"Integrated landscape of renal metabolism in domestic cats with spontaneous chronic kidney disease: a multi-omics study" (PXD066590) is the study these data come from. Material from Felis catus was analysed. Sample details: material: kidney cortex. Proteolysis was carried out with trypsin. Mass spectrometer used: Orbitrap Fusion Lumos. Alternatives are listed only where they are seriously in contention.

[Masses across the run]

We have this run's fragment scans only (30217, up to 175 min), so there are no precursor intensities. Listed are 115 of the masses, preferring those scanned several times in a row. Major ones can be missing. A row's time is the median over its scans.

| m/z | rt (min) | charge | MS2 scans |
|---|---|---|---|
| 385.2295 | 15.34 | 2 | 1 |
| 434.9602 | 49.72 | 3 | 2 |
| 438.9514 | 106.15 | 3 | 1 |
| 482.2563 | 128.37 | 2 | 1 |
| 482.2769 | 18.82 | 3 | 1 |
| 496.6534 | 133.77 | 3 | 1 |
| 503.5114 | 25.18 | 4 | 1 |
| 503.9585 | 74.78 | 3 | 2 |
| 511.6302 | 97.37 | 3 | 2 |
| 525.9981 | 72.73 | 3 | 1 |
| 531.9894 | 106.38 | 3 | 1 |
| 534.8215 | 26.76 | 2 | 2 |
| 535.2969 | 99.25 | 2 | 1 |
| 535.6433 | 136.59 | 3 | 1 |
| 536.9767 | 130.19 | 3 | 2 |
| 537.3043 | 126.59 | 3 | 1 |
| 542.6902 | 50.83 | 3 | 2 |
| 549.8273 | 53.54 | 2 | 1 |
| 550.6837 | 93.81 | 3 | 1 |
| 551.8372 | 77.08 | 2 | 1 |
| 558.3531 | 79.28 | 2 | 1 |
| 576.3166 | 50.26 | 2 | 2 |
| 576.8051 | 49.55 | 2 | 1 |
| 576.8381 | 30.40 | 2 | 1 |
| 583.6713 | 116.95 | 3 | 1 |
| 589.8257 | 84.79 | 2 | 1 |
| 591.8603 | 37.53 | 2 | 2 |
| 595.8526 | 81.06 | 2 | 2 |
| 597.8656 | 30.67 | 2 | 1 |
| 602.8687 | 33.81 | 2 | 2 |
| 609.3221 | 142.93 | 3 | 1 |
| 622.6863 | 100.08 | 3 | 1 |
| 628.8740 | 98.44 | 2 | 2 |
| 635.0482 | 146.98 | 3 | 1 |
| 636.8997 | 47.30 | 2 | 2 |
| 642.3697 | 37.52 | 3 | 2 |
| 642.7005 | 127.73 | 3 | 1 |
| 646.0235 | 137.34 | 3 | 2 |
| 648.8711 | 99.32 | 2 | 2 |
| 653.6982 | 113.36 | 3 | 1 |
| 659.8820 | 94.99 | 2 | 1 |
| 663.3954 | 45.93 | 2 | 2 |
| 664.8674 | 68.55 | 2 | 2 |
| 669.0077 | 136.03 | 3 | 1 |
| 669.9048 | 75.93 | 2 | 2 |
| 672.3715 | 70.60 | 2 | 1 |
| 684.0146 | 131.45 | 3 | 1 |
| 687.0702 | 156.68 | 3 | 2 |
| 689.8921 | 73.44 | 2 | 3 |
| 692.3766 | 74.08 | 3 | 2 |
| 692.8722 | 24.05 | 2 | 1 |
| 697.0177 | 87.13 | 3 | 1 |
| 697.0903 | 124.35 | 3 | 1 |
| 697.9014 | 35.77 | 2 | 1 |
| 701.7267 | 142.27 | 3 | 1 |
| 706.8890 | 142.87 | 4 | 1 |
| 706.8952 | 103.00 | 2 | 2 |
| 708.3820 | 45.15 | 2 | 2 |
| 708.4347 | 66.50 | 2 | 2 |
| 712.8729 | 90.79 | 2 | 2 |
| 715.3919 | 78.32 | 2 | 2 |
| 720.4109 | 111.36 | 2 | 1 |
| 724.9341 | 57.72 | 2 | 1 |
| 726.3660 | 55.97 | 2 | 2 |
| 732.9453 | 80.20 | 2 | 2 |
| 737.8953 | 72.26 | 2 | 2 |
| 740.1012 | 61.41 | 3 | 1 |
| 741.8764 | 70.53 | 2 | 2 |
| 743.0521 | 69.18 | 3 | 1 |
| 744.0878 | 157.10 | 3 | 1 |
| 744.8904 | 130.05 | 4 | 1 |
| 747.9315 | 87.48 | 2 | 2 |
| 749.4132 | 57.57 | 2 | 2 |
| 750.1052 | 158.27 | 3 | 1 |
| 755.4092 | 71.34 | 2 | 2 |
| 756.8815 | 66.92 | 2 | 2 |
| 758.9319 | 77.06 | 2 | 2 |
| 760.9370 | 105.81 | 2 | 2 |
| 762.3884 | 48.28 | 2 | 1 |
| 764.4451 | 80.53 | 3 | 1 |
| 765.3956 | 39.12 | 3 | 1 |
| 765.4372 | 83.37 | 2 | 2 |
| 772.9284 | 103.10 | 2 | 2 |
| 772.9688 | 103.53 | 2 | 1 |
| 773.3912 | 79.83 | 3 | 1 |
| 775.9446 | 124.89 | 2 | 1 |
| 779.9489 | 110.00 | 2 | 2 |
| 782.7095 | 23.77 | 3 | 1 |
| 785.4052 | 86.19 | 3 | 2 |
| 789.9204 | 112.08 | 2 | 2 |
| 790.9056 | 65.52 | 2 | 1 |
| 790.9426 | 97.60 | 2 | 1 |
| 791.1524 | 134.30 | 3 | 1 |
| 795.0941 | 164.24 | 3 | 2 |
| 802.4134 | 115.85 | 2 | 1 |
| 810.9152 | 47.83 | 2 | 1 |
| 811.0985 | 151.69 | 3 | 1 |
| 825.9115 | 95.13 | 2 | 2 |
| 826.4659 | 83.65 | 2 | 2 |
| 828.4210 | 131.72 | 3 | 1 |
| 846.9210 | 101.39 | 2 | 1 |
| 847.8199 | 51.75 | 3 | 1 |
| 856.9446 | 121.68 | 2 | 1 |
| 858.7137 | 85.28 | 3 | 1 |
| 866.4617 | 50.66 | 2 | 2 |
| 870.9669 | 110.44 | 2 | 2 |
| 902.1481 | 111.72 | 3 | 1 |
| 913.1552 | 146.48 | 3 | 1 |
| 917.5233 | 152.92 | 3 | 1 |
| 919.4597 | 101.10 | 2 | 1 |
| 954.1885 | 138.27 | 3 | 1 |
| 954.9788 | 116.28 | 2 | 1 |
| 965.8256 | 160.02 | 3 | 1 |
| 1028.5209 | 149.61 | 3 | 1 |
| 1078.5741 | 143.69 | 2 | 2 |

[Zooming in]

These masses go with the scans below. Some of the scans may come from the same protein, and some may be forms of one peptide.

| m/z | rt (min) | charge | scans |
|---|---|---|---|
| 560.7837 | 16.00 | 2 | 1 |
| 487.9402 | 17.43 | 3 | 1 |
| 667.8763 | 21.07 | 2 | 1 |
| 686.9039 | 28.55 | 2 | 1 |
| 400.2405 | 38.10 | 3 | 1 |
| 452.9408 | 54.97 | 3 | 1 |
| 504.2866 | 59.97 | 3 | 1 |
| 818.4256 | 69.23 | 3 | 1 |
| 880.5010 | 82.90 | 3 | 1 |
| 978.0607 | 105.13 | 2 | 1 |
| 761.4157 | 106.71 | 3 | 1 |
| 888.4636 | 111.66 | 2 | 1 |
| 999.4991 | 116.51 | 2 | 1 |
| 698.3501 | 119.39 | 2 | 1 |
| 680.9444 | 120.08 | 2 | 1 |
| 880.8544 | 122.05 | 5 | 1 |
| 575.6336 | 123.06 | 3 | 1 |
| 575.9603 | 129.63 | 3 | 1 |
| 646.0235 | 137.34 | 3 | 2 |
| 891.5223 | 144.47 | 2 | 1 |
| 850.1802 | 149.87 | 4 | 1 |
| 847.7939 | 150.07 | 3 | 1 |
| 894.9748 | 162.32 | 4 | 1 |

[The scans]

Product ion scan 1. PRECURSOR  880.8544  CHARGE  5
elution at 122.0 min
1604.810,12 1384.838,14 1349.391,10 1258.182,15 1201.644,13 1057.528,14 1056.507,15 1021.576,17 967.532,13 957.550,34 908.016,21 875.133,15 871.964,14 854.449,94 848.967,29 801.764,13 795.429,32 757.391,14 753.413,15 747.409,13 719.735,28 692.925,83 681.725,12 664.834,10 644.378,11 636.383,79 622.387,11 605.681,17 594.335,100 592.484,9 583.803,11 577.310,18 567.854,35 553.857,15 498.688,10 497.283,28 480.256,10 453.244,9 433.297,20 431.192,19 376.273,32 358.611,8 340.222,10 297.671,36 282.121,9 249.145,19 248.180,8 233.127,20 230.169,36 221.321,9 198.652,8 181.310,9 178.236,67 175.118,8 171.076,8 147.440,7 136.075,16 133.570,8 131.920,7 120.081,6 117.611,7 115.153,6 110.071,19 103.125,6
Candidate peptides:
* [TMT6plex]-EK[TMT6plex]PAIHHIPGFEVQDTSGILEESEDTDLPYPPPQR [fairly confident]
From: C2 domain-containing protein (DYSF, A0ABI7XT33)
Annotated peaks: 110.07 = immonium H; 120.08 = immonium F; 136.08 = immonium Y; 175.12 = y1; 230.17 = intact tag; 249.15 = y4 2+; 297.67 = y5 2+; 431.19 = int(PGFE); 480.26 = y4-NH3; 497.28 = y4; 567.85 = b6 2+; 577.31 = y5-NH3; 594.34 = y5; 605.68 = b12 3+; 636.38 = b7 2+; 692.93 = b8 2+; 719.74 = b15 3+; 753.41 = b16 3+; 757.39 = y6; 854.45 = y7; 908.02 = b12 2+; 957.55 = b13 2+; 967.53 = y8; 1021.58 = b14 2+; 1201.64 = b18 2+; 1258.18 = b19 2+; 1384.84 = b8

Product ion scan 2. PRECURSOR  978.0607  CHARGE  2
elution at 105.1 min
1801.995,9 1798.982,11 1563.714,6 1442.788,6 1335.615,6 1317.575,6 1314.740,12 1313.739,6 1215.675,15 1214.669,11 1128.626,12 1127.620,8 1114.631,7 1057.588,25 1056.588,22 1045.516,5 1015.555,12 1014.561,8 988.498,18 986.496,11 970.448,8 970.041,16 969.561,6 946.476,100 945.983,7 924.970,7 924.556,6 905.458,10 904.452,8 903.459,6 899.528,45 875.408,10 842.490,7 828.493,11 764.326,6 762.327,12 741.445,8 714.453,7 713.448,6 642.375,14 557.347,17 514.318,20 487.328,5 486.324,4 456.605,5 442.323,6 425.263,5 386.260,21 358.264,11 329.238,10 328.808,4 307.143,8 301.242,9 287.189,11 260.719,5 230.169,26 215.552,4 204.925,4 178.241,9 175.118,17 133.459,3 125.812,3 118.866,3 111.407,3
Candidate peptides:
* [TMT6plex]-GVQQVTVDAPVSSVALR [confident]
From: Regucalcin (RGN, A0ABI7W8U4)
Annotated peaks: 175.12 = y1; 230.17 = intact tag; 287.19 = b1; 358.26 = a2; 386.26 = b2; 486.32 = a3; 514.32 = b3; 642.38 = b4; 713.45 = a5; 741.45 = b5; 828.49 = y8; 842.49 = b6; 899.53 = y9; 1014.56 = y10; 1056.59 = b8; 1057.59 = b8 isotope; 1127.62 = b9; 1214.67 = y12; 1215.68 = y12 isotope; 1313.74 = y13

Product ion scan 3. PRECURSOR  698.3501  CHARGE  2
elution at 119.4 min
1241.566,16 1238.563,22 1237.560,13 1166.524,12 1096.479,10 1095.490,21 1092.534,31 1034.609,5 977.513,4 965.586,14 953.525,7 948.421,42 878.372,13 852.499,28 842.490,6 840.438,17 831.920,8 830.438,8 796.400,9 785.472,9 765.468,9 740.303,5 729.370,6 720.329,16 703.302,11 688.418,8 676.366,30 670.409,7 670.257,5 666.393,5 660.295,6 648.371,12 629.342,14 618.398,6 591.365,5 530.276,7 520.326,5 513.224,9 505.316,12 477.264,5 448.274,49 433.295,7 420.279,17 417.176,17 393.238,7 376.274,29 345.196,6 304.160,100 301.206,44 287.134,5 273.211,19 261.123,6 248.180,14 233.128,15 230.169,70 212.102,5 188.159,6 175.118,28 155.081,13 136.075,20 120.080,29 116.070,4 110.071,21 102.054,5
Candidate peptides:
* [TMT6plex]-AFPMPGFDER [confident]
From: Serine hydroxymethyltransferase (SHMT2, A0ABI7YGU1)
Annotated peaks: 102.05 = immonium E; 120.08 = immonium F; 155.08 = int(PG); 175.12 = y1; 230.17 = intact tag; 273.21 = a1; 287.13 = y2-NH3; 301.21 = b1; 304.16 = y2; 417.18 = int(PGFD); 420.28 = a2; 448.27 = b2; 648.37 = a4; 676.37 = b4; 703.30 = y6-NH3; 720.33 = y6; 830.44 = b6; 948.42 = y8; 977.51 = b7; 1092.53 = b8; 1095.49 = y9

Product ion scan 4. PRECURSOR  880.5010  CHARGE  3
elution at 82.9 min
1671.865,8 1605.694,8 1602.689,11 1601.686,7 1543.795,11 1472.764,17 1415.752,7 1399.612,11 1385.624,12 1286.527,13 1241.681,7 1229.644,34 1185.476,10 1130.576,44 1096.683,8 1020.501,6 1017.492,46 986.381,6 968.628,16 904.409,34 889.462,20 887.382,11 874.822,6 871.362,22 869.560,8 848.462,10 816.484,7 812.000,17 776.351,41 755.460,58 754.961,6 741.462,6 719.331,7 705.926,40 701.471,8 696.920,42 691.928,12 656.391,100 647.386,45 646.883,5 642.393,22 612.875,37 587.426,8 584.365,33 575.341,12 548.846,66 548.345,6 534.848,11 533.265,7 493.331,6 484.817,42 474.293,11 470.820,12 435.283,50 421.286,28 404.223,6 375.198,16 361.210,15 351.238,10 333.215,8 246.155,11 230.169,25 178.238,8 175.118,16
Candidate peptides:
* [TMT6plex]-K[TMT6plex]NPAVQAGSVVLLQGGEETQR [confident]
From: Xaa-Pro dipeptidase (PEPD, A0ABI7X461)
Annotated peaks: 175.12 = y1; 230.17 = intact tag; 351.24 = b2 2+; 404.22 = y3; 435.28 = b4 2+; 484.82 = b5 2+; 533.27 = y4; 548.85 = b6 2+; 584.37 = b7 2+; 587.43 = b1; 612.88 = b8 2+; 647.39 = b9-H2O 2+; 656.39 = b9 2+; 696.92 = b10-H2O 2+; 701.47 = b2; 705.93 = b10 2+; 719.33 = y6; 755.46 = b11 2+; 776.35 = y7; 812.00 = b12 2+; 869.56 = b4; 874.82 = p-NH3 3+; 887.38 = y8-NH3; 904.41 = y8; 968.63 = b5; 1017.49 = y9; 1096.68 = b6; 1130.58 = y10; 1229.64 = y11; 1415.75 = y13; 1472.76 = y14; 1543.80 = y15; 1671.87 = y16
Further peaks fit a co-eluting peptide: [TMT6plex]-MLTAQDMSYDEAR [z=2] - 246.16 = y2; 375.20 = y3; 474.29 = b2; 575.34 = b3; 871.36 = y7; 889.46 = b6; 986.38 = y8; 1020.50 = b7; 1185.48 = y10; 1286.53 = y11; 1385.62 = b10; 1399.61 = y12

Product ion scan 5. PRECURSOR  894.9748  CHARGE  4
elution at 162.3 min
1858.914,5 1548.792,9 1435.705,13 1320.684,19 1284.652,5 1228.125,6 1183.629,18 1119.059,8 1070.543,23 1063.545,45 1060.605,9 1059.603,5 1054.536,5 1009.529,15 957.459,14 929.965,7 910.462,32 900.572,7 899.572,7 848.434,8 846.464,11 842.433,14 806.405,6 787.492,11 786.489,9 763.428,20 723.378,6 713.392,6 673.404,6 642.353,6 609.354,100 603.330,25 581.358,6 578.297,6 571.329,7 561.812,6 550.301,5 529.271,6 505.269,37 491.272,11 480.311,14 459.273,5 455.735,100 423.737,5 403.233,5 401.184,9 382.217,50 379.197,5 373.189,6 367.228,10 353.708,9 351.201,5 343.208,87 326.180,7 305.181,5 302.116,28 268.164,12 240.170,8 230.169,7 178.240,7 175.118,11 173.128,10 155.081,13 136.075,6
Candidate peptides:
* [TMT6plex]-HLEPGM[Oxidation]VLTVEPGIYFIDHLLDEALADPAR [confident]
From: Xaa-Pro dipeptidase (PEPD, A0ABI7X461)
Annotated peaks: 136.08 = immonium Y; 155.08 = int(PG); 175.12 = y1; 230.17 = intact tag; 268.16 = int(PGI); 302.12 = int(PGM[Oxidation]); 305.18 = b3 2+; 326.18 = y3-NH3; 343.21 = y3; 353.71 = b4 2+; 367.23 = b1; 382.22 = b5 2+; 401.18 = int(PGM[Oxidation]V); 455.74 = b6 2+; 480.31 = b2; 505.27 = b7 2+; 529.27 = y5; 561.81 = b8 2+; 578.30 = int(PGIYF); 581.36 = a3; 603.33 = b9-H2O 2+; 609.35 = b3; 642.35 = y6; 713.39 = y7; 763.43 = b5; 842.43 = y8; 846.46 = b6-CH4SO; 848.43 = y15 2+; 910.46 = b6; 929.97 = y16 2+; 957.46 = y9; 1009.53 = b7; 1054.54 = y19-H2O 2+; 1063.55 = y19 2+; 1070.54 = y10; 1119.06 = y20-H2O 2+; 1183.63 = y11; 1228.13 = y22 2+; 1320.68 = y12; 1435.71 = y13; 1548.79 = y14; 1858.91 = y16

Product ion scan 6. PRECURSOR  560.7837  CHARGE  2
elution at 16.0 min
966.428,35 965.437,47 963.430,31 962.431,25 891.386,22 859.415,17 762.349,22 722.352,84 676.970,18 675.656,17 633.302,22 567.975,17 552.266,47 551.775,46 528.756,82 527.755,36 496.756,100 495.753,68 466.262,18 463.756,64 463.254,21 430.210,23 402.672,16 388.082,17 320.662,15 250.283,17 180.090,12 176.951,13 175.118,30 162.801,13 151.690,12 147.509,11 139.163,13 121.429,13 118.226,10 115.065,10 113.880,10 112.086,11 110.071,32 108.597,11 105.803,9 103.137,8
Candidate peptides:
* [TMT6plex]-EEAYHSR [fairly confident]
From: Uncharacterized protein (HNRNPUL2, A0ABI7YLJ9)
Annotated peaks: 110.07 = immonium H; 112.09 = immonium R-NH3; 175.12 = y1; 430.21 = b5 2+; 551.78 = p-H2O 2+; 552.27 = p-NH3 2+; 633.30 = y5; 722.35 = b4; 762.35 = y6; 859.42 = b5

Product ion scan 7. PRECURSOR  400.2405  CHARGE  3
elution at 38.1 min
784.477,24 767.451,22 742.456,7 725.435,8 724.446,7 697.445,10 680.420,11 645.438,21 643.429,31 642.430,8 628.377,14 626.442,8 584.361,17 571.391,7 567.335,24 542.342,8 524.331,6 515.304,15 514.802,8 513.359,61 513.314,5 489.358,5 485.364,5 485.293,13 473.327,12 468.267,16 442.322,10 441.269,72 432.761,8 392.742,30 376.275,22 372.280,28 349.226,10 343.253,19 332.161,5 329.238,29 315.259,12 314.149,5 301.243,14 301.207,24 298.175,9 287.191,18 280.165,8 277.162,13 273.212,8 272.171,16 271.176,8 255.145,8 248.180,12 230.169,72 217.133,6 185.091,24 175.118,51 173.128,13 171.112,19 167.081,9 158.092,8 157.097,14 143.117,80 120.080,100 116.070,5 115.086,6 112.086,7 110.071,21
Candidate peptides: no confident match

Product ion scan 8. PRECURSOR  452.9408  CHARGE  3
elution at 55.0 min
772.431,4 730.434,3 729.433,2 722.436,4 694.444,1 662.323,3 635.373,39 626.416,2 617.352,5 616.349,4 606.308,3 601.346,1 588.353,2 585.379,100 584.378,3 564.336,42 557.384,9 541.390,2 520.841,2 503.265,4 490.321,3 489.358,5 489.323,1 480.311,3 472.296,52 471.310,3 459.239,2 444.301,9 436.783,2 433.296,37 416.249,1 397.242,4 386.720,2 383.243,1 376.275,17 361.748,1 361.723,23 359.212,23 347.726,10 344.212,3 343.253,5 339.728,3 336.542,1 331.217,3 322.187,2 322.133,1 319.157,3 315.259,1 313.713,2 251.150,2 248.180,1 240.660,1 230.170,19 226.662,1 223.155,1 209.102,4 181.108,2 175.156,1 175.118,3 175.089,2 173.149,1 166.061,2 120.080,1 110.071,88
Candidate peptides:
* [TMT6plex]-EILHAMGK[TMT6plex] [confident]
From: Amine oxidase (MAOB, A0ABI7VS46)
Annotated peaks: 110.07 = immonium H; 181.11 = int(HA-CO); 209.10 = int(HA); 223.16 = int(LH-CO); 230.17 = intact tag; 251.15 = int(LH); 322.19 = int(LHA); 331.22 = a1; 359.21 = b1; 361.72 = b4 2+; 376.28 = y1; 386.72 = y5 2+; 397.24 = b5 2+; 433.30 = y2; 444.30 = a2; 472.30 = b2; 557.38 = a3; 564.34 = y3; 585.38 = b3; 635.37 = y4; 694.44 = a4; 722.44 = b4; 772.43 = y5

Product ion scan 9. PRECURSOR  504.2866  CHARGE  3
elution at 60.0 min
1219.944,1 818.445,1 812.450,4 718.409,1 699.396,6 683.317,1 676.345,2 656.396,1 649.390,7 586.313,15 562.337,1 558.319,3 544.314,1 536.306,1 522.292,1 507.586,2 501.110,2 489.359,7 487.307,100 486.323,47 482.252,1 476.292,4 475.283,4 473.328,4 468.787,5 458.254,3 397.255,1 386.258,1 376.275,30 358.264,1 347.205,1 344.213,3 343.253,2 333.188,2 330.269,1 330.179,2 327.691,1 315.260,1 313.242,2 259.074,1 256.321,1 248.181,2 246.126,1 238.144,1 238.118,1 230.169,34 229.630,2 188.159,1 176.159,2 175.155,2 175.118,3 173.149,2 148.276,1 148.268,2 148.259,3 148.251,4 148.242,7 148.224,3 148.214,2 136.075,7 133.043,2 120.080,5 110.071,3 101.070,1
Candidate peptides:
* [TMT6plex]-GGNQLYC[Carbamidomethyl]IK[TMT6plex] [confident]
From: Complement component C6 (C6, A0ABI7YTL9)
Annotated peaks: 101.07 = immonium Q; 133.04 = immonium C(cam); 136.08 = immonium Y; 230.17 = intact tag; 344.21 = b2; 358.26 = y1-H2O; 376.28 = y1; 458.25 = b3; 489.36 = y2; 558.32 = a4; 586.31 = b4; 649.39 = y3; 699.40 = b5; 812.45 = y4

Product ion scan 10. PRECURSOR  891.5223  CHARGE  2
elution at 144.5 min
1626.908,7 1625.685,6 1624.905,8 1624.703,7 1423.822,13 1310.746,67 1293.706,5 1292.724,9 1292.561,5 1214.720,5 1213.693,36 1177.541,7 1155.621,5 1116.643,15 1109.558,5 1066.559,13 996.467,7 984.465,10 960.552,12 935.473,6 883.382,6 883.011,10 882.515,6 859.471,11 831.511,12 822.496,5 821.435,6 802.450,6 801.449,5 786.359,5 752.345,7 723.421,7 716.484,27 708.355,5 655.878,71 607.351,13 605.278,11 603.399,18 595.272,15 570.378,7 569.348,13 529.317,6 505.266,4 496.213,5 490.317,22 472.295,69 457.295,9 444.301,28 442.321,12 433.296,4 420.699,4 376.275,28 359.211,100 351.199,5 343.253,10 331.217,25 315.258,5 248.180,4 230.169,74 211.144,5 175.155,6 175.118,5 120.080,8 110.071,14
Candidate peptides:
* [TMT6plex]-ELPPGVEDLLNK[TMT6plex] [confident]
From: Major vault protein (MVP, A0ABI7ZBV4)
Annotated peaks: 211.14 = int(LP); 230.17 = intact tag; 331.22 = a1; 351.20 = int(PPGV); 359.21 = b1; 376.28 = y1; 444.30 = a2; 472.30 = b2; 490.32 = y2; 569.35 = b3; 595.27 = int(PPGVED); 603.40 = y3; 607.35 = y9 2+; 655.88 = y10 2+; 716.48 = y4; 723.42 = b5; 822.50 = b6; 831.51 = y5; 882.52 = p-H2O 2+; 883.01 = p-NH3 2+; 960.55 = y6; 1066.56 = b8; 1116.64 = y8; 1213.69 = y9; 1292.72 = b10; 1310.75 = y10; 1423.82 = y11

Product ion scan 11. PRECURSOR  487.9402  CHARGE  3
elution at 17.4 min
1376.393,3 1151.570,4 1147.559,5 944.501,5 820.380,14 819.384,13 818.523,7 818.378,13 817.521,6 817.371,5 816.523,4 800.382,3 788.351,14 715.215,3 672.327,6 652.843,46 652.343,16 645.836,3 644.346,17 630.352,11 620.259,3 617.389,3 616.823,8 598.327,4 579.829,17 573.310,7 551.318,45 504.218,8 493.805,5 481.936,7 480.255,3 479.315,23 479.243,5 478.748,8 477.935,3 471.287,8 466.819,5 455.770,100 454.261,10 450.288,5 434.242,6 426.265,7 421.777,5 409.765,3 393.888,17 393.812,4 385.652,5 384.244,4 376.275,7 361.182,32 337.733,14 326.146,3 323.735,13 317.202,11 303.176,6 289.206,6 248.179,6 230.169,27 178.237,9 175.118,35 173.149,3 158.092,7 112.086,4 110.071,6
Candidate peptides:
* [TMT6plex]-SK[TMT6plex]PAGSDGER [confident]
From: Uncharacterized protein (HNRNPUL2, A0ABI7YLJ9)
Annotated peaks: 112.09 = immonium R-NH3; 158.09 = y1-NH3; 175.12 = y1; 230.17 = intact tag; 289.21 = a1; 317.20 = b1; 337.73 = b2 2+; 361.18 = y3; 421.78 = b4 2+; 450.29 = b5 2+; 481.94 = p-H2O 3+; 493.81 = b6 2+; 551.32 = b7 2+; 573.31 = y9 2+; 579.83 = b8 2+; 620.26 = y6; 644.35 = b9 2+; 788.35 = y8

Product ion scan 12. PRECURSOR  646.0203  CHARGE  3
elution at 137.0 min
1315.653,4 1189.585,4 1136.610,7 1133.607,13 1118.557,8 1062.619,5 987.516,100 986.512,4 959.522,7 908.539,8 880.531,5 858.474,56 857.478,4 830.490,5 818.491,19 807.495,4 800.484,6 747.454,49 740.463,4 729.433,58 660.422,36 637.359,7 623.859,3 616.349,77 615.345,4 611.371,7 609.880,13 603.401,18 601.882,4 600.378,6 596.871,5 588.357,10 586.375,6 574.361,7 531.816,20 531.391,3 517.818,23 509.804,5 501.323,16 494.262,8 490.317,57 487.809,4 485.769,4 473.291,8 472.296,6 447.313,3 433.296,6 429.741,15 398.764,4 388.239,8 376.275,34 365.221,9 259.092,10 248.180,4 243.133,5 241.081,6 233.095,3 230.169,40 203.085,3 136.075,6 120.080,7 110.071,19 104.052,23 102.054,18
Candidate peptides:
* [TMT6plex]-SAIDLEEMASGLNK[TMT6plex] [confident]
From: Signal recognition particle 54 kDa protein (SRP54, A0ABI7X0U8)
Annotated peaks: 102.05 = immonium E; 104.05 = immonium M; 203.09 = int(MA); 230.17 = intact tag; 241.08 = int(EE-H2O); 243.13 = int(LE); 259.09 = int(EE); 365.22 = y5-H2O 2+; 376.28 = y1; 388.24 = b2; 473.29 = y2-NH3; 490.32 = y2; 501.32 = b3; 586.38 = y3-NH3; 588.36 = a4; 603.40 = y3; 616.35 = b4; 660.42 = y4; 729.43 = b5; 747.45 = y5; 800.48 = y6-H2O; 818.49 = y6; 858.47 = b6; 959.52 = a7; 987.52 = b7; 1118.56 = b8; 1189.59 = b9

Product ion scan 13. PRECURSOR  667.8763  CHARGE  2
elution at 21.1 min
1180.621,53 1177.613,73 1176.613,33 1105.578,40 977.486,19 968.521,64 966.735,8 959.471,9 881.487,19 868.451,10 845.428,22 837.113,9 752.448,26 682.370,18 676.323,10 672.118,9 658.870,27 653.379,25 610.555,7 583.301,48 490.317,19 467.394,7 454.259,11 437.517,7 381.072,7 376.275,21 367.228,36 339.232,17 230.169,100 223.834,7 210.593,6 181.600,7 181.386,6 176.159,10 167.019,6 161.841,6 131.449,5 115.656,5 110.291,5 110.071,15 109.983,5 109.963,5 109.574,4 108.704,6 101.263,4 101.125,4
Candidate peptides:
* [TMT6plex]-HSEVYNK[TMT6plex] [confident]
From: glycerophosphocholine cholinephosphodiesterase (ENPP6, A0ABI7WY19)
Annotated peaks: 110.07 = immonium H; 230.17 = intact tag; 339.23 = a1; 367.23 = b1; 376.28 = y1; 454.26 = b2; 490.32 = y2; 583.30 = b3; 653.38 = y3; 658.87 = p-H2O 2+; 682.37 = b4; 752.45 = y4; 845.43 = b5; 881.49 = y5; 959.47 = b6; 968.52 = y6

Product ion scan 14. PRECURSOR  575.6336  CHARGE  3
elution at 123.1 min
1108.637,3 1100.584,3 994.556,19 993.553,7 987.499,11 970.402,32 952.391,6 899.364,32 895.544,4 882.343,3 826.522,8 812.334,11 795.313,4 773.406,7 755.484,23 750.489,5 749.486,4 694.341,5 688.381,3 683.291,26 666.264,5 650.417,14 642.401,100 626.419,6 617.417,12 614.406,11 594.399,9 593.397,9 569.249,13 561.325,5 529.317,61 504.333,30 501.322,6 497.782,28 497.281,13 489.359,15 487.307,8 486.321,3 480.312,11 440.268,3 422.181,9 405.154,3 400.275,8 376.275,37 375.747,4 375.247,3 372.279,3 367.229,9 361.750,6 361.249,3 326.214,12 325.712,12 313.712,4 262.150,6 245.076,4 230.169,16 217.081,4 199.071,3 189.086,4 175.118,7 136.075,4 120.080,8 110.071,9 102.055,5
Candidate peptides:
* [TMT6plex]-GLELIASENFC[Carbamidomethyl]SR [confident]
From: Serine hydroxymethyltransferase (SHMT2, A0ABI7YGU1)
Annotated peaks: 102.06 = immonium E; 120.08 = immonium F; 175.12 = y1; 189.09 = int(SE-CO); 199.07 = int(SE-H2O); 217.08 = int(SE); 230.17 = intact tag; 262.15 = y2; 372.28 = a2; 400.28 = b2; 405.15 = y3-NH3; 422.18 = y3; 501.32 = a3; 529.32 = b3; 569.25 = y4; 614.41 = a4; 642.40 = b4; 666.26 = y5-NH3; 683.29 = y5; 755.48 = b5; 795.31 = y6-NH3; 812.33 = y6; 826.52 = b6; 882.34 = y7-NH3; 895.54 = b7-H2O; 899.36 = y7; 952.39 = y8-H2O; 970.40 = y8
Further peaks fit a co-eluting peptide: [TMT6plex]-HLLGVEDLLQK[TMT6plex] [z=3] - 376.28 = y1; 480.31 = b2; 504.33 = y2; 593.40 = b3; 617.42 = y3; 650.42 = b4; 749.49 = b5; 993.55 = b7

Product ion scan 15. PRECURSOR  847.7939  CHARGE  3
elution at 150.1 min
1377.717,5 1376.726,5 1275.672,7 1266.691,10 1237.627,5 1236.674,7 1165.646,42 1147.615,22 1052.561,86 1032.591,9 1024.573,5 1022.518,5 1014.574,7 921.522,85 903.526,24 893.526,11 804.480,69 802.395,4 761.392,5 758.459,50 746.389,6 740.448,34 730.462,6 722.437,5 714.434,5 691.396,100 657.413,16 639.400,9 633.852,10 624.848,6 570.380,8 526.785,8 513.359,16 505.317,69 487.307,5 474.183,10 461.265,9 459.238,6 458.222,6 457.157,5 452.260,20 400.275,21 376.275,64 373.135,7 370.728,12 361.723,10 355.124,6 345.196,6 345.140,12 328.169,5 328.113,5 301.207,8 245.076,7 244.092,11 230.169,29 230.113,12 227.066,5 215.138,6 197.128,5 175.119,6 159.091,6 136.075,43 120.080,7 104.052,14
Candidate peptides:
* [TMT6plex]-AVIGSTYMLTQDEVLWEK[TMT6plex] [confident]
From: Major vault protein (MVP, A0ABI7ZBV4)
Annotated peaks: 104.05 = immonium M; 136.08 = immonium Y; 159.09 = immonium W; 197.13 = int(LT-H2O); 215.14 = int(LT); 227.07 = int(DE-H2O); 230.11 = int(TQ); 230.17 = intact tag; 244.09 = int(QD); 245.08 = int(DE); 301.21 = b1; 345.14 = int(TQD); 355.12 = int(QDE-H2O); 373.14 = int(QDE); 376.28 = y1; 400.28 = b2; 458.22 = int(LTQD); 474.18 = int(TQDE); 487.31 = y2-H2O; 505.32 = y2; 513.36 = b3; 570.38 = b4; 639.40 = b5-H2O; 657.41 = b5; 691.40 = y3; 730.46 = a6; 740.45 = b6-H2O; 758.46 = b6; 804.48 = y4; 893.53 = a7; 921.52 = b7; 1014.57 = y6-H2O; 1024.57 = a8; 1032.59 = y6; 1052.56 = b8; 1147.62 = y7; 1165.65 = b9; 1266.69 = b10; 1275.67 = y8; 1376.73 = y9; 1377.72 = b11-NH3

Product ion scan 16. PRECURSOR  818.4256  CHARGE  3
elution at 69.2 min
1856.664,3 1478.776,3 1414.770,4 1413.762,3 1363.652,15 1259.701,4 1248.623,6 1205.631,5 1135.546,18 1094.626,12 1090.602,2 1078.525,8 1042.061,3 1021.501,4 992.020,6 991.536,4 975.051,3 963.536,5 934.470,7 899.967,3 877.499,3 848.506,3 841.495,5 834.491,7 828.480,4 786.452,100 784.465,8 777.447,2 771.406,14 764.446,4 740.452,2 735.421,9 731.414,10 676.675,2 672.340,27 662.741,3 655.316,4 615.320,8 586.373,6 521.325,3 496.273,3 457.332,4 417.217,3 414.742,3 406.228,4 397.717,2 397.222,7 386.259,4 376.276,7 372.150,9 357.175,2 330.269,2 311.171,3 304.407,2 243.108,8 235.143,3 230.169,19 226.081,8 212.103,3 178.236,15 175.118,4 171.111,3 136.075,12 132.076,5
Candidate peptides:
* NQEVK[TMT6plex]YVDLGGSYVGPTQNR [confident]
From: Amine oxidase (MAOB, A0ABI7VS46)
Annotated peaks: 136.08 = immonium Y; 171.11 = int(LG); 175.12 = y1; 226.08 = b2-NH3; 230.17 = intact tag; 243.11 = b2; 357.18 = int(QEV); 372.15 = b3; 406.23 = b5-NH3 2+; 414.74 = b5 2+; 417.22 = y3; 457.33 = int(VK[TMT6plex]); 496.27 = b6 2+; 521.33 = int(K[TMT6plex]Y); 586.37 = int(EVK[TMT6plex]); 615.32 = y5; 655.32 = y6-NH3; 672.34 = y6; 735.42 = int(K[TMT6plex]YVD); 771.41 = y7; 828.48 = b5; 934.47 = y8; 963.54 = a6; 991.54 = b6; 992.02 = y16 2+; 1021.50 = y9; 1078.53 = y10; 1090.60 = b7; 1135.55 = y11; 1205.63 = b8; 1248.62 = y12; 1363.65 = y13

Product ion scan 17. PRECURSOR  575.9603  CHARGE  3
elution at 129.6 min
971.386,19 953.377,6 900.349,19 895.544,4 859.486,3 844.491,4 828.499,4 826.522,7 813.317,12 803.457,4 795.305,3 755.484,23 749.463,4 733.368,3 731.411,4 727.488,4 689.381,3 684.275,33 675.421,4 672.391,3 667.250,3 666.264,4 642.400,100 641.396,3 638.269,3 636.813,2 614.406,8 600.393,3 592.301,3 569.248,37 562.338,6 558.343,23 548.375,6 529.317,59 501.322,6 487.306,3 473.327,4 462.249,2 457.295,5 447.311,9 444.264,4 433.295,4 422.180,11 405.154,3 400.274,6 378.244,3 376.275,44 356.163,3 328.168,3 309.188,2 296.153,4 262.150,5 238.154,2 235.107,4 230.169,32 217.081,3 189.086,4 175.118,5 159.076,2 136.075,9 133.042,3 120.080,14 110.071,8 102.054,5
Against scan 14, the neutral mass is about 0.98 Da heavier. The peaks in common include that scan's b3, b4, b5, b6, y1, y2, y3 and y4. Moved by the same mass: scan 14's y5 to 684.28, y6 to 813.32, y7 to 900.35, y8 to 971.39.
Candidate peptides:
* [TMT6plex]-GLELIASEN[Deamidated]FC[Carbamidomethyl]SR [confident]
From: Serine hydroxymethyltransferase (SHMT2, A0ABI7YGU1)
Annotated peaks: 102.05 = immonium E; 120.08 = immonium F; 133.04 = immonium C(cam); 159.08 = int(AS); 175.12 = y1; 189.09 = int(SE-CO); 217.08 = int(SE); 230.17 = intact tag; 262.15 = y2; 400.27 = b2; 405.15 = y3-NH3; 422.18 = y3; 501.32 = a3; 529.32 = b3; 569.25 = y4; 614.41 = a4; 642.40 = b4; 666.26 = y5-H2O; 667.25 = y5-NH3; 684.28 = y5; 727.49 = a5; 755.48 = b5; 795.31 = y6-H2O; 813.32 = y6; 826.52 = b6; 895.54 = b7-H2O; 900.35 = y7; 953.38 = y8-H2O; 971.39 = y8

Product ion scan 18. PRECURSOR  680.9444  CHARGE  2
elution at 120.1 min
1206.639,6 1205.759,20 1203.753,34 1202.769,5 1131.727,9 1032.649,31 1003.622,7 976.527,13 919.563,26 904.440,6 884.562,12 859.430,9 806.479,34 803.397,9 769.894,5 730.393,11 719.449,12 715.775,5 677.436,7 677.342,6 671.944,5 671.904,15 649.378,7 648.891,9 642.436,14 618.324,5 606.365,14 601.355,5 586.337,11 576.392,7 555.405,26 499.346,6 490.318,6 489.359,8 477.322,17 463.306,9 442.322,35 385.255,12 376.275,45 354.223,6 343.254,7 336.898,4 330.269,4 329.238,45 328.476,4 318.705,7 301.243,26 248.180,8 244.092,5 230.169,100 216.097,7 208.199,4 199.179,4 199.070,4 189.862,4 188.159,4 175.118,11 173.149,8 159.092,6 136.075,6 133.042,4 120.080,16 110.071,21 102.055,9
Candidate peptides:
* [TMT6plex]-VLLSLETK[TMT6plex] [confident]
From: C2 domain-containing protein (DYSF, A0ABI7XT33)
Annotated peaks: 102.06 = immonium E; 230.17 = intact tag; 301.24 = a1; 329.24 = b1; 376.28 = y1; 442.32 = b2; 477.32 = y2; 555.41 = b3; 606.37 = y3; 642.44 = b4; 671.94 = p-H2O 2+; 719.45 = y4; 806.48 = y5; 884.56 = b6; 919.56 = y6; 1032.65 = y7

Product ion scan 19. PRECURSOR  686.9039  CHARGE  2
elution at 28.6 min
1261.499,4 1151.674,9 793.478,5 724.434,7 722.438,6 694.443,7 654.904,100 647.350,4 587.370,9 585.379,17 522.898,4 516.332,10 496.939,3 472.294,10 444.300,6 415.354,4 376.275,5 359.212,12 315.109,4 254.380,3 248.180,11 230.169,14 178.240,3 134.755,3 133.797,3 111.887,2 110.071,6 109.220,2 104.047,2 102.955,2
Compared with scan 8, the neutral mass is about 15.99 Da heavier. Shared peaks include that scan's b1, b2, b3, b4 and y1.
Candidate peptides:
* [TMT6plex]-EILHAM[Oxidation]GK[TMT6plex] [confident]
From: Amine oxidase (MAOB, A0ABI7VS46)
Annotated peaks: 110.07 = immonium H; 230.17 = intact tag; 359.21 = b1; 376.28 = y1; 444.30 = a2; 472.29 = b2; 516.33 = y3-CH4SO; 585.38 = b3; 587.37 = y4-CH4SO; 654.90 = p-CH4SO 2+; 694.44 = a4; 722.44 = b4; 793.48 = b5

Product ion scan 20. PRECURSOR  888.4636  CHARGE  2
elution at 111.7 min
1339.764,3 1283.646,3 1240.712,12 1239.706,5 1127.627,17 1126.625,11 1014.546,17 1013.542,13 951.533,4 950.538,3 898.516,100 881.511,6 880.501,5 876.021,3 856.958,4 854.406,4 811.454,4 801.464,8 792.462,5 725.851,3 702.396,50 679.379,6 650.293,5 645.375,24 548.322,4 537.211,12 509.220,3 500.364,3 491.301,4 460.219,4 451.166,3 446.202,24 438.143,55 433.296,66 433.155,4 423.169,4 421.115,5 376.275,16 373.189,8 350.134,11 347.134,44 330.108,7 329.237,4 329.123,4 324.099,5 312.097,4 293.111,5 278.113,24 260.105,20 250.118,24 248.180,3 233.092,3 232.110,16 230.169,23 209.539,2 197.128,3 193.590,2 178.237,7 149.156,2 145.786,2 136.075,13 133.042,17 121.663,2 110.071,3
Candidate peptides:
* NYC[Carbamidomethyl]VILDPVGPDGK[TMT6plex] [confident]
From: Major vault protein (MVP, A0ABI7ZBV4)
Annotated peaks: 133.04 = immonium C(cam); 136.08 = immonium Y; 197.13 = int(PV); 230.17 = intact tag; 250.12 = a2; 260.11 = b2-H2O; 278.11 = b2; 324.10 = int(YC[Carbamidomethyl]); 373.19 = int(C[Carbamidomethyl]VI); 376.28 = y1; 421.12 = b3-NH3; 423.17 = int(YC[Carbamidomethyl]V); 433.30 = y2; 438.14 = b3; 537.21 = b4; 548.32 = y3; 645.38 = y4; 650.29 = b5; 702.40 = y5; 801.46 = y6; 880.50 = y7-H2O; 898.52 = y7; 1013.54 = y8; 1126.63 = y9; 1239.71 = y10

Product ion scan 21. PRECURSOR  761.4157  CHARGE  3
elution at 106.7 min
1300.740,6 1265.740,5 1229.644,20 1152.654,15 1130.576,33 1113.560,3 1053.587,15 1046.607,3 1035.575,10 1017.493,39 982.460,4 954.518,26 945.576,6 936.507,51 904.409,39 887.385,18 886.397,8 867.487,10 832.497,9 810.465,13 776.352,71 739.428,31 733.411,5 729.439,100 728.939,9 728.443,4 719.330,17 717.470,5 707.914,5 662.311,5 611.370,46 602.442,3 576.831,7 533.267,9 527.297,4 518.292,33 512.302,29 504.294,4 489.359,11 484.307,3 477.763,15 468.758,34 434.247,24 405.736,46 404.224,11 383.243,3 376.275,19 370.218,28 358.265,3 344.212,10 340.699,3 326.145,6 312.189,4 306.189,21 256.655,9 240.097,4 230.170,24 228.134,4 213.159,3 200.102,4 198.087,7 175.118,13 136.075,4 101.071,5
Against scan 4, this peptide measures about 357.26 Da lighter. Recurring here: scan 4's y3, y4, y6, y7, y8, y9, y10 and y11. Moved by the same mass: scan 4's b2 to 344.21 (b1 here), b4 to 512.30 (b3 here), b5 to 611.37 (b4 here), b6 to 739.43 (b5 here).
Candidate peptides:
* [TMT6plex]-NPAVQAGSVVLLQGGEETQR [confident]
From: Xaa-Pro dipeptidase (PEPD, A0ABI7X461)
Annotated peaks: 101.07 = immonium Q; 175.12 = y1; 200.10 = int(QA); 213.16 = int(VL); 228.13 = int(VQ); 230.17 = intact tag; 344.21 = b1; 404.22 = y3; 484.31 = a3; 512.30 = b3; 533.27 = y4; 611.37 = b4; 662.31 = y5; 719.33 = y6; 739.43 = b5; 776.35 = y7; 810.47 = b6; 867.49 = b7; 886.40 = y8-H2O; 887.39 = y8-NH3; 904.41 = y8; 936.51 = b8-H2O; 954.52 = b8; 1017.49 = y9; 1035.58 = b9-H2O; 1053.59 = b9; 1113.56 = y10-NH3; 1130.58 = y10; 1152.65 = b10; 1229.64 = y11; 1265.74 = b11

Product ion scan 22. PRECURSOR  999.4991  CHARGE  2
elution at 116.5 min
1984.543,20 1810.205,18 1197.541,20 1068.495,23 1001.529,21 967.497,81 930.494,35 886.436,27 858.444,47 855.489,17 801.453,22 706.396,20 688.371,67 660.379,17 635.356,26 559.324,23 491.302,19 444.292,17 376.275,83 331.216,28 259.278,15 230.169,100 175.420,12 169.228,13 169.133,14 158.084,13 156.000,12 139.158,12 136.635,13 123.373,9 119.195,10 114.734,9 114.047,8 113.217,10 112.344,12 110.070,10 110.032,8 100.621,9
Candidate peptides:
* [TMT6plex]-TVEEIEAC[Carbamidomethyl]MAGSDK[TMT6plex] [confident]
From: Xaa-Pro dipeptidase (PEPD, A0ABI7X461)
Annotated peaks: 230.17 = intact tag; 331.22 = b1; 376.28 = y1; 491.30 = y2; 559.32 = b3; 635.36 = y4; 660.38 = a4; 688.37 = b4; 706.40 = y5; 801.45 = b5; 930.49 = b6; 1001.53 = b7; 1068.50 = y8; 1197.54 = y9

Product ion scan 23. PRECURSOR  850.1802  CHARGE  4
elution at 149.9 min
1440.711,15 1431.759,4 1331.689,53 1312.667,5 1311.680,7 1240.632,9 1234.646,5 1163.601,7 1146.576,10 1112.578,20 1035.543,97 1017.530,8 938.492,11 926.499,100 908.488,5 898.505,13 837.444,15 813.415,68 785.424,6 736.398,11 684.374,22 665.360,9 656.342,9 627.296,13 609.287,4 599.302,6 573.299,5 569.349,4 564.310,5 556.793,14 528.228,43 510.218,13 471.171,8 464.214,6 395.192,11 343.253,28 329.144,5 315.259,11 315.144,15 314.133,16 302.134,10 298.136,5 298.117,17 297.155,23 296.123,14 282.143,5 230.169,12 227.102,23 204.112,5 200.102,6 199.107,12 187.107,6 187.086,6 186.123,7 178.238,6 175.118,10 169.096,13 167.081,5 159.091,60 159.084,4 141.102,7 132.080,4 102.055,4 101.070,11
Candidate peptides:
* [TMT6plex]-IPEDEIWQAEPESVDVPAQPTTATFLER [confident]
From: Amine oxidase (MAOB, A0ABI7VS46)
Annotated peaks: 101.07 = immonium Q; 102.06 = immonium E; 141.10 = int(PA-CO); 159.09 = immonium W; 169.10 = int(PA); 175.12 = y1; 187.11 = int(SV); 199.11 = int(PT); 200.10 = int(QA); 227.10 = int(PE); 230.17 = intact tag; 296.12 = int(PES-H2O); 297.16 = int(PAQ); 298.14 = int(AEP); 302.13 = int(SVD); 314.13 = int(PES); 315.14 = int(WQ); 315.26 = a1; 329.14 = int(QAE); 343.25 = b1; 471.17 = int(PEDE); 528.23 = int(PESVD); 564.31 = y4; 569.35 = b3; 573.30 = y10-H2O 2+; 627.30 = int(PESVDV); 665.36 = y5; 684.37 = b4; 736.40 = y6; 785.42 = a5; 813.42 = b5; 837.44 = y7; 898.51 = a6; 908.49 = b6-H2O; 926.50 = b6; 938.49 = y8; 1017.53 = y9-H2O; 1035.54 = y9; 1112.58 = b7; 1146.58 = y10-NH3; 1163.60 = y10; 1234.65 = y11; 1240.63 = b8; 1311.68 = b9; 1331.69 = y12; 1440.71 = b10

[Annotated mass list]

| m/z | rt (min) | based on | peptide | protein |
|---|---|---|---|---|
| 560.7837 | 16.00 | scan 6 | [TMT6plex]-EEAYHSR | HNRNPUL2 |
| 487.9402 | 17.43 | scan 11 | [TMT6plex]-SK[TMT6plex]PAGSDGER | HNRNPUL2 |
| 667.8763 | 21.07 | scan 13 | [TMT6plex]-HSEVYNK[TMT6plex] | ENPP6 |
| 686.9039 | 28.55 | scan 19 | [TMT6plex]-EILHAM[Oxidation]GK[TMT6plex] | MAOB |
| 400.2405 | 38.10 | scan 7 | unassigned | - |
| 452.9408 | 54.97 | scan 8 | [TMT6plex]-EILHAMGK[TMT6plex] | MAOB |
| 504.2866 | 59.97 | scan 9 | [TMT6plex]-GGNQLYC[Carbamidomethyl]IK[TMT6plex] | Complement component C6 (A0ABI7YTL9) |
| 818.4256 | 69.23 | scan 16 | NQEVK[TMT6plex]YVDLGGSYVGPTQNR | MAOB |
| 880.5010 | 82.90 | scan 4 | [TMT6plex]-K[TMT6plex]NPAVQAGSVVLLQGGEETQR | PEPD |
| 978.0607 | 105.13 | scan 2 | [TMT6plex]-GVQQVTVDAPVSSVALR | RGN |
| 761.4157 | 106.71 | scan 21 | [TMT6plex]-NPAVQAGSVVLLQGGEETQR | PEPD |
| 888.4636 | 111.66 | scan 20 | NYC[Carbamidomethyl]VILDPVGPDGK[TMT6plex] | MVP |
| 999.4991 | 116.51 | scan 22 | [TMT6plex]-TVEEIEAC[Carbamidomethyl]MAGSDK[TMT6plex] | PEPD |
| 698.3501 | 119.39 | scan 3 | [TMT6plex]-AFPMPGFDER | SHMT2 |
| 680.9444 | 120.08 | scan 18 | [TMT6plex]-VLLSLETK[TMT6plex] | DYSF |
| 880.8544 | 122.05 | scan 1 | [TMT6plex]-EK[TMT6plex]PAIHHIPGFEVQDTSGILEESEDTDLPYPPPQR | DYSF |
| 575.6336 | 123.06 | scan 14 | [TMT6plex]-GLELIASENFC[Carbamidomethyl]SR | SHMT2 |
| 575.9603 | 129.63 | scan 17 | [TMT6plex]-GLELIASEN[Deamidated]FC[Carbamidomethyl]SR | SHMT2 |
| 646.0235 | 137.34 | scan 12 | [TMT6plex]-SAIDLEEMASGLNK[TMT6plex] | SRP54 |
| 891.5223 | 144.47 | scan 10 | [TMT6plex]-ELPPGVEDLLNK[TMT6plex] | MVP |
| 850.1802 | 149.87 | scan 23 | [TMT6plex]-IPEDEIWQAEPESVDVPAQPTTATFLER | MAOB |
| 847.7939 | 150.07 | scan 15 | [TMT6plex]-AVIGSTYMLTQDEVLWEK[TMT6plex] | MVP |
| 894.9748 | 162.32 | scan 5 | [TMT6plex]-HLEPGM[Oxidation]VLTVEPGIYFIDHLLDEALADPAR | PEPD |

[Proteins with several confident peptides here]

- Scans 1 and 18: 2 peptides of C2 domain-containing protein (DYSF, A0ABI7XT33). These scans cover residues 576-583 and 1300-1334 of its 2121 residues.
- Scans 3, 14 and 17: 2 peptides of Serine hydroxymethyltransferase (SHMT2, A0ABI7YGU1). These scans cover residues 398-410 and 823-832 of its 832 residues.
- Scans 4, 5, 21 and 22: 4 peptides of Xaa-Pro dipeptidase (PEPD, A0ABI7X461). These scans cover residues 36-56, 376-405 and 445-458 of its 467 residues.
- Scans 6 and 11: 2 peptides of Uncharacterized protein (HNRNPUL2, A0ABI7YLJ9). These scans cover residues 189-198 and 220-226 of its 747 residues.
- Scans 8, 16, 19 and 23: 3 peptides of Amine oxidase (MAOB, A0ABI7VS46). These scans cover residues 50-69 and 451-486 of its 522 residues.
- Scans 10, 15 and 20: 3 peptides of Major vault protein (MVP, A0ABI7ZBV4). These scans cover residues 280-293 and 400-429 of its 890 residues.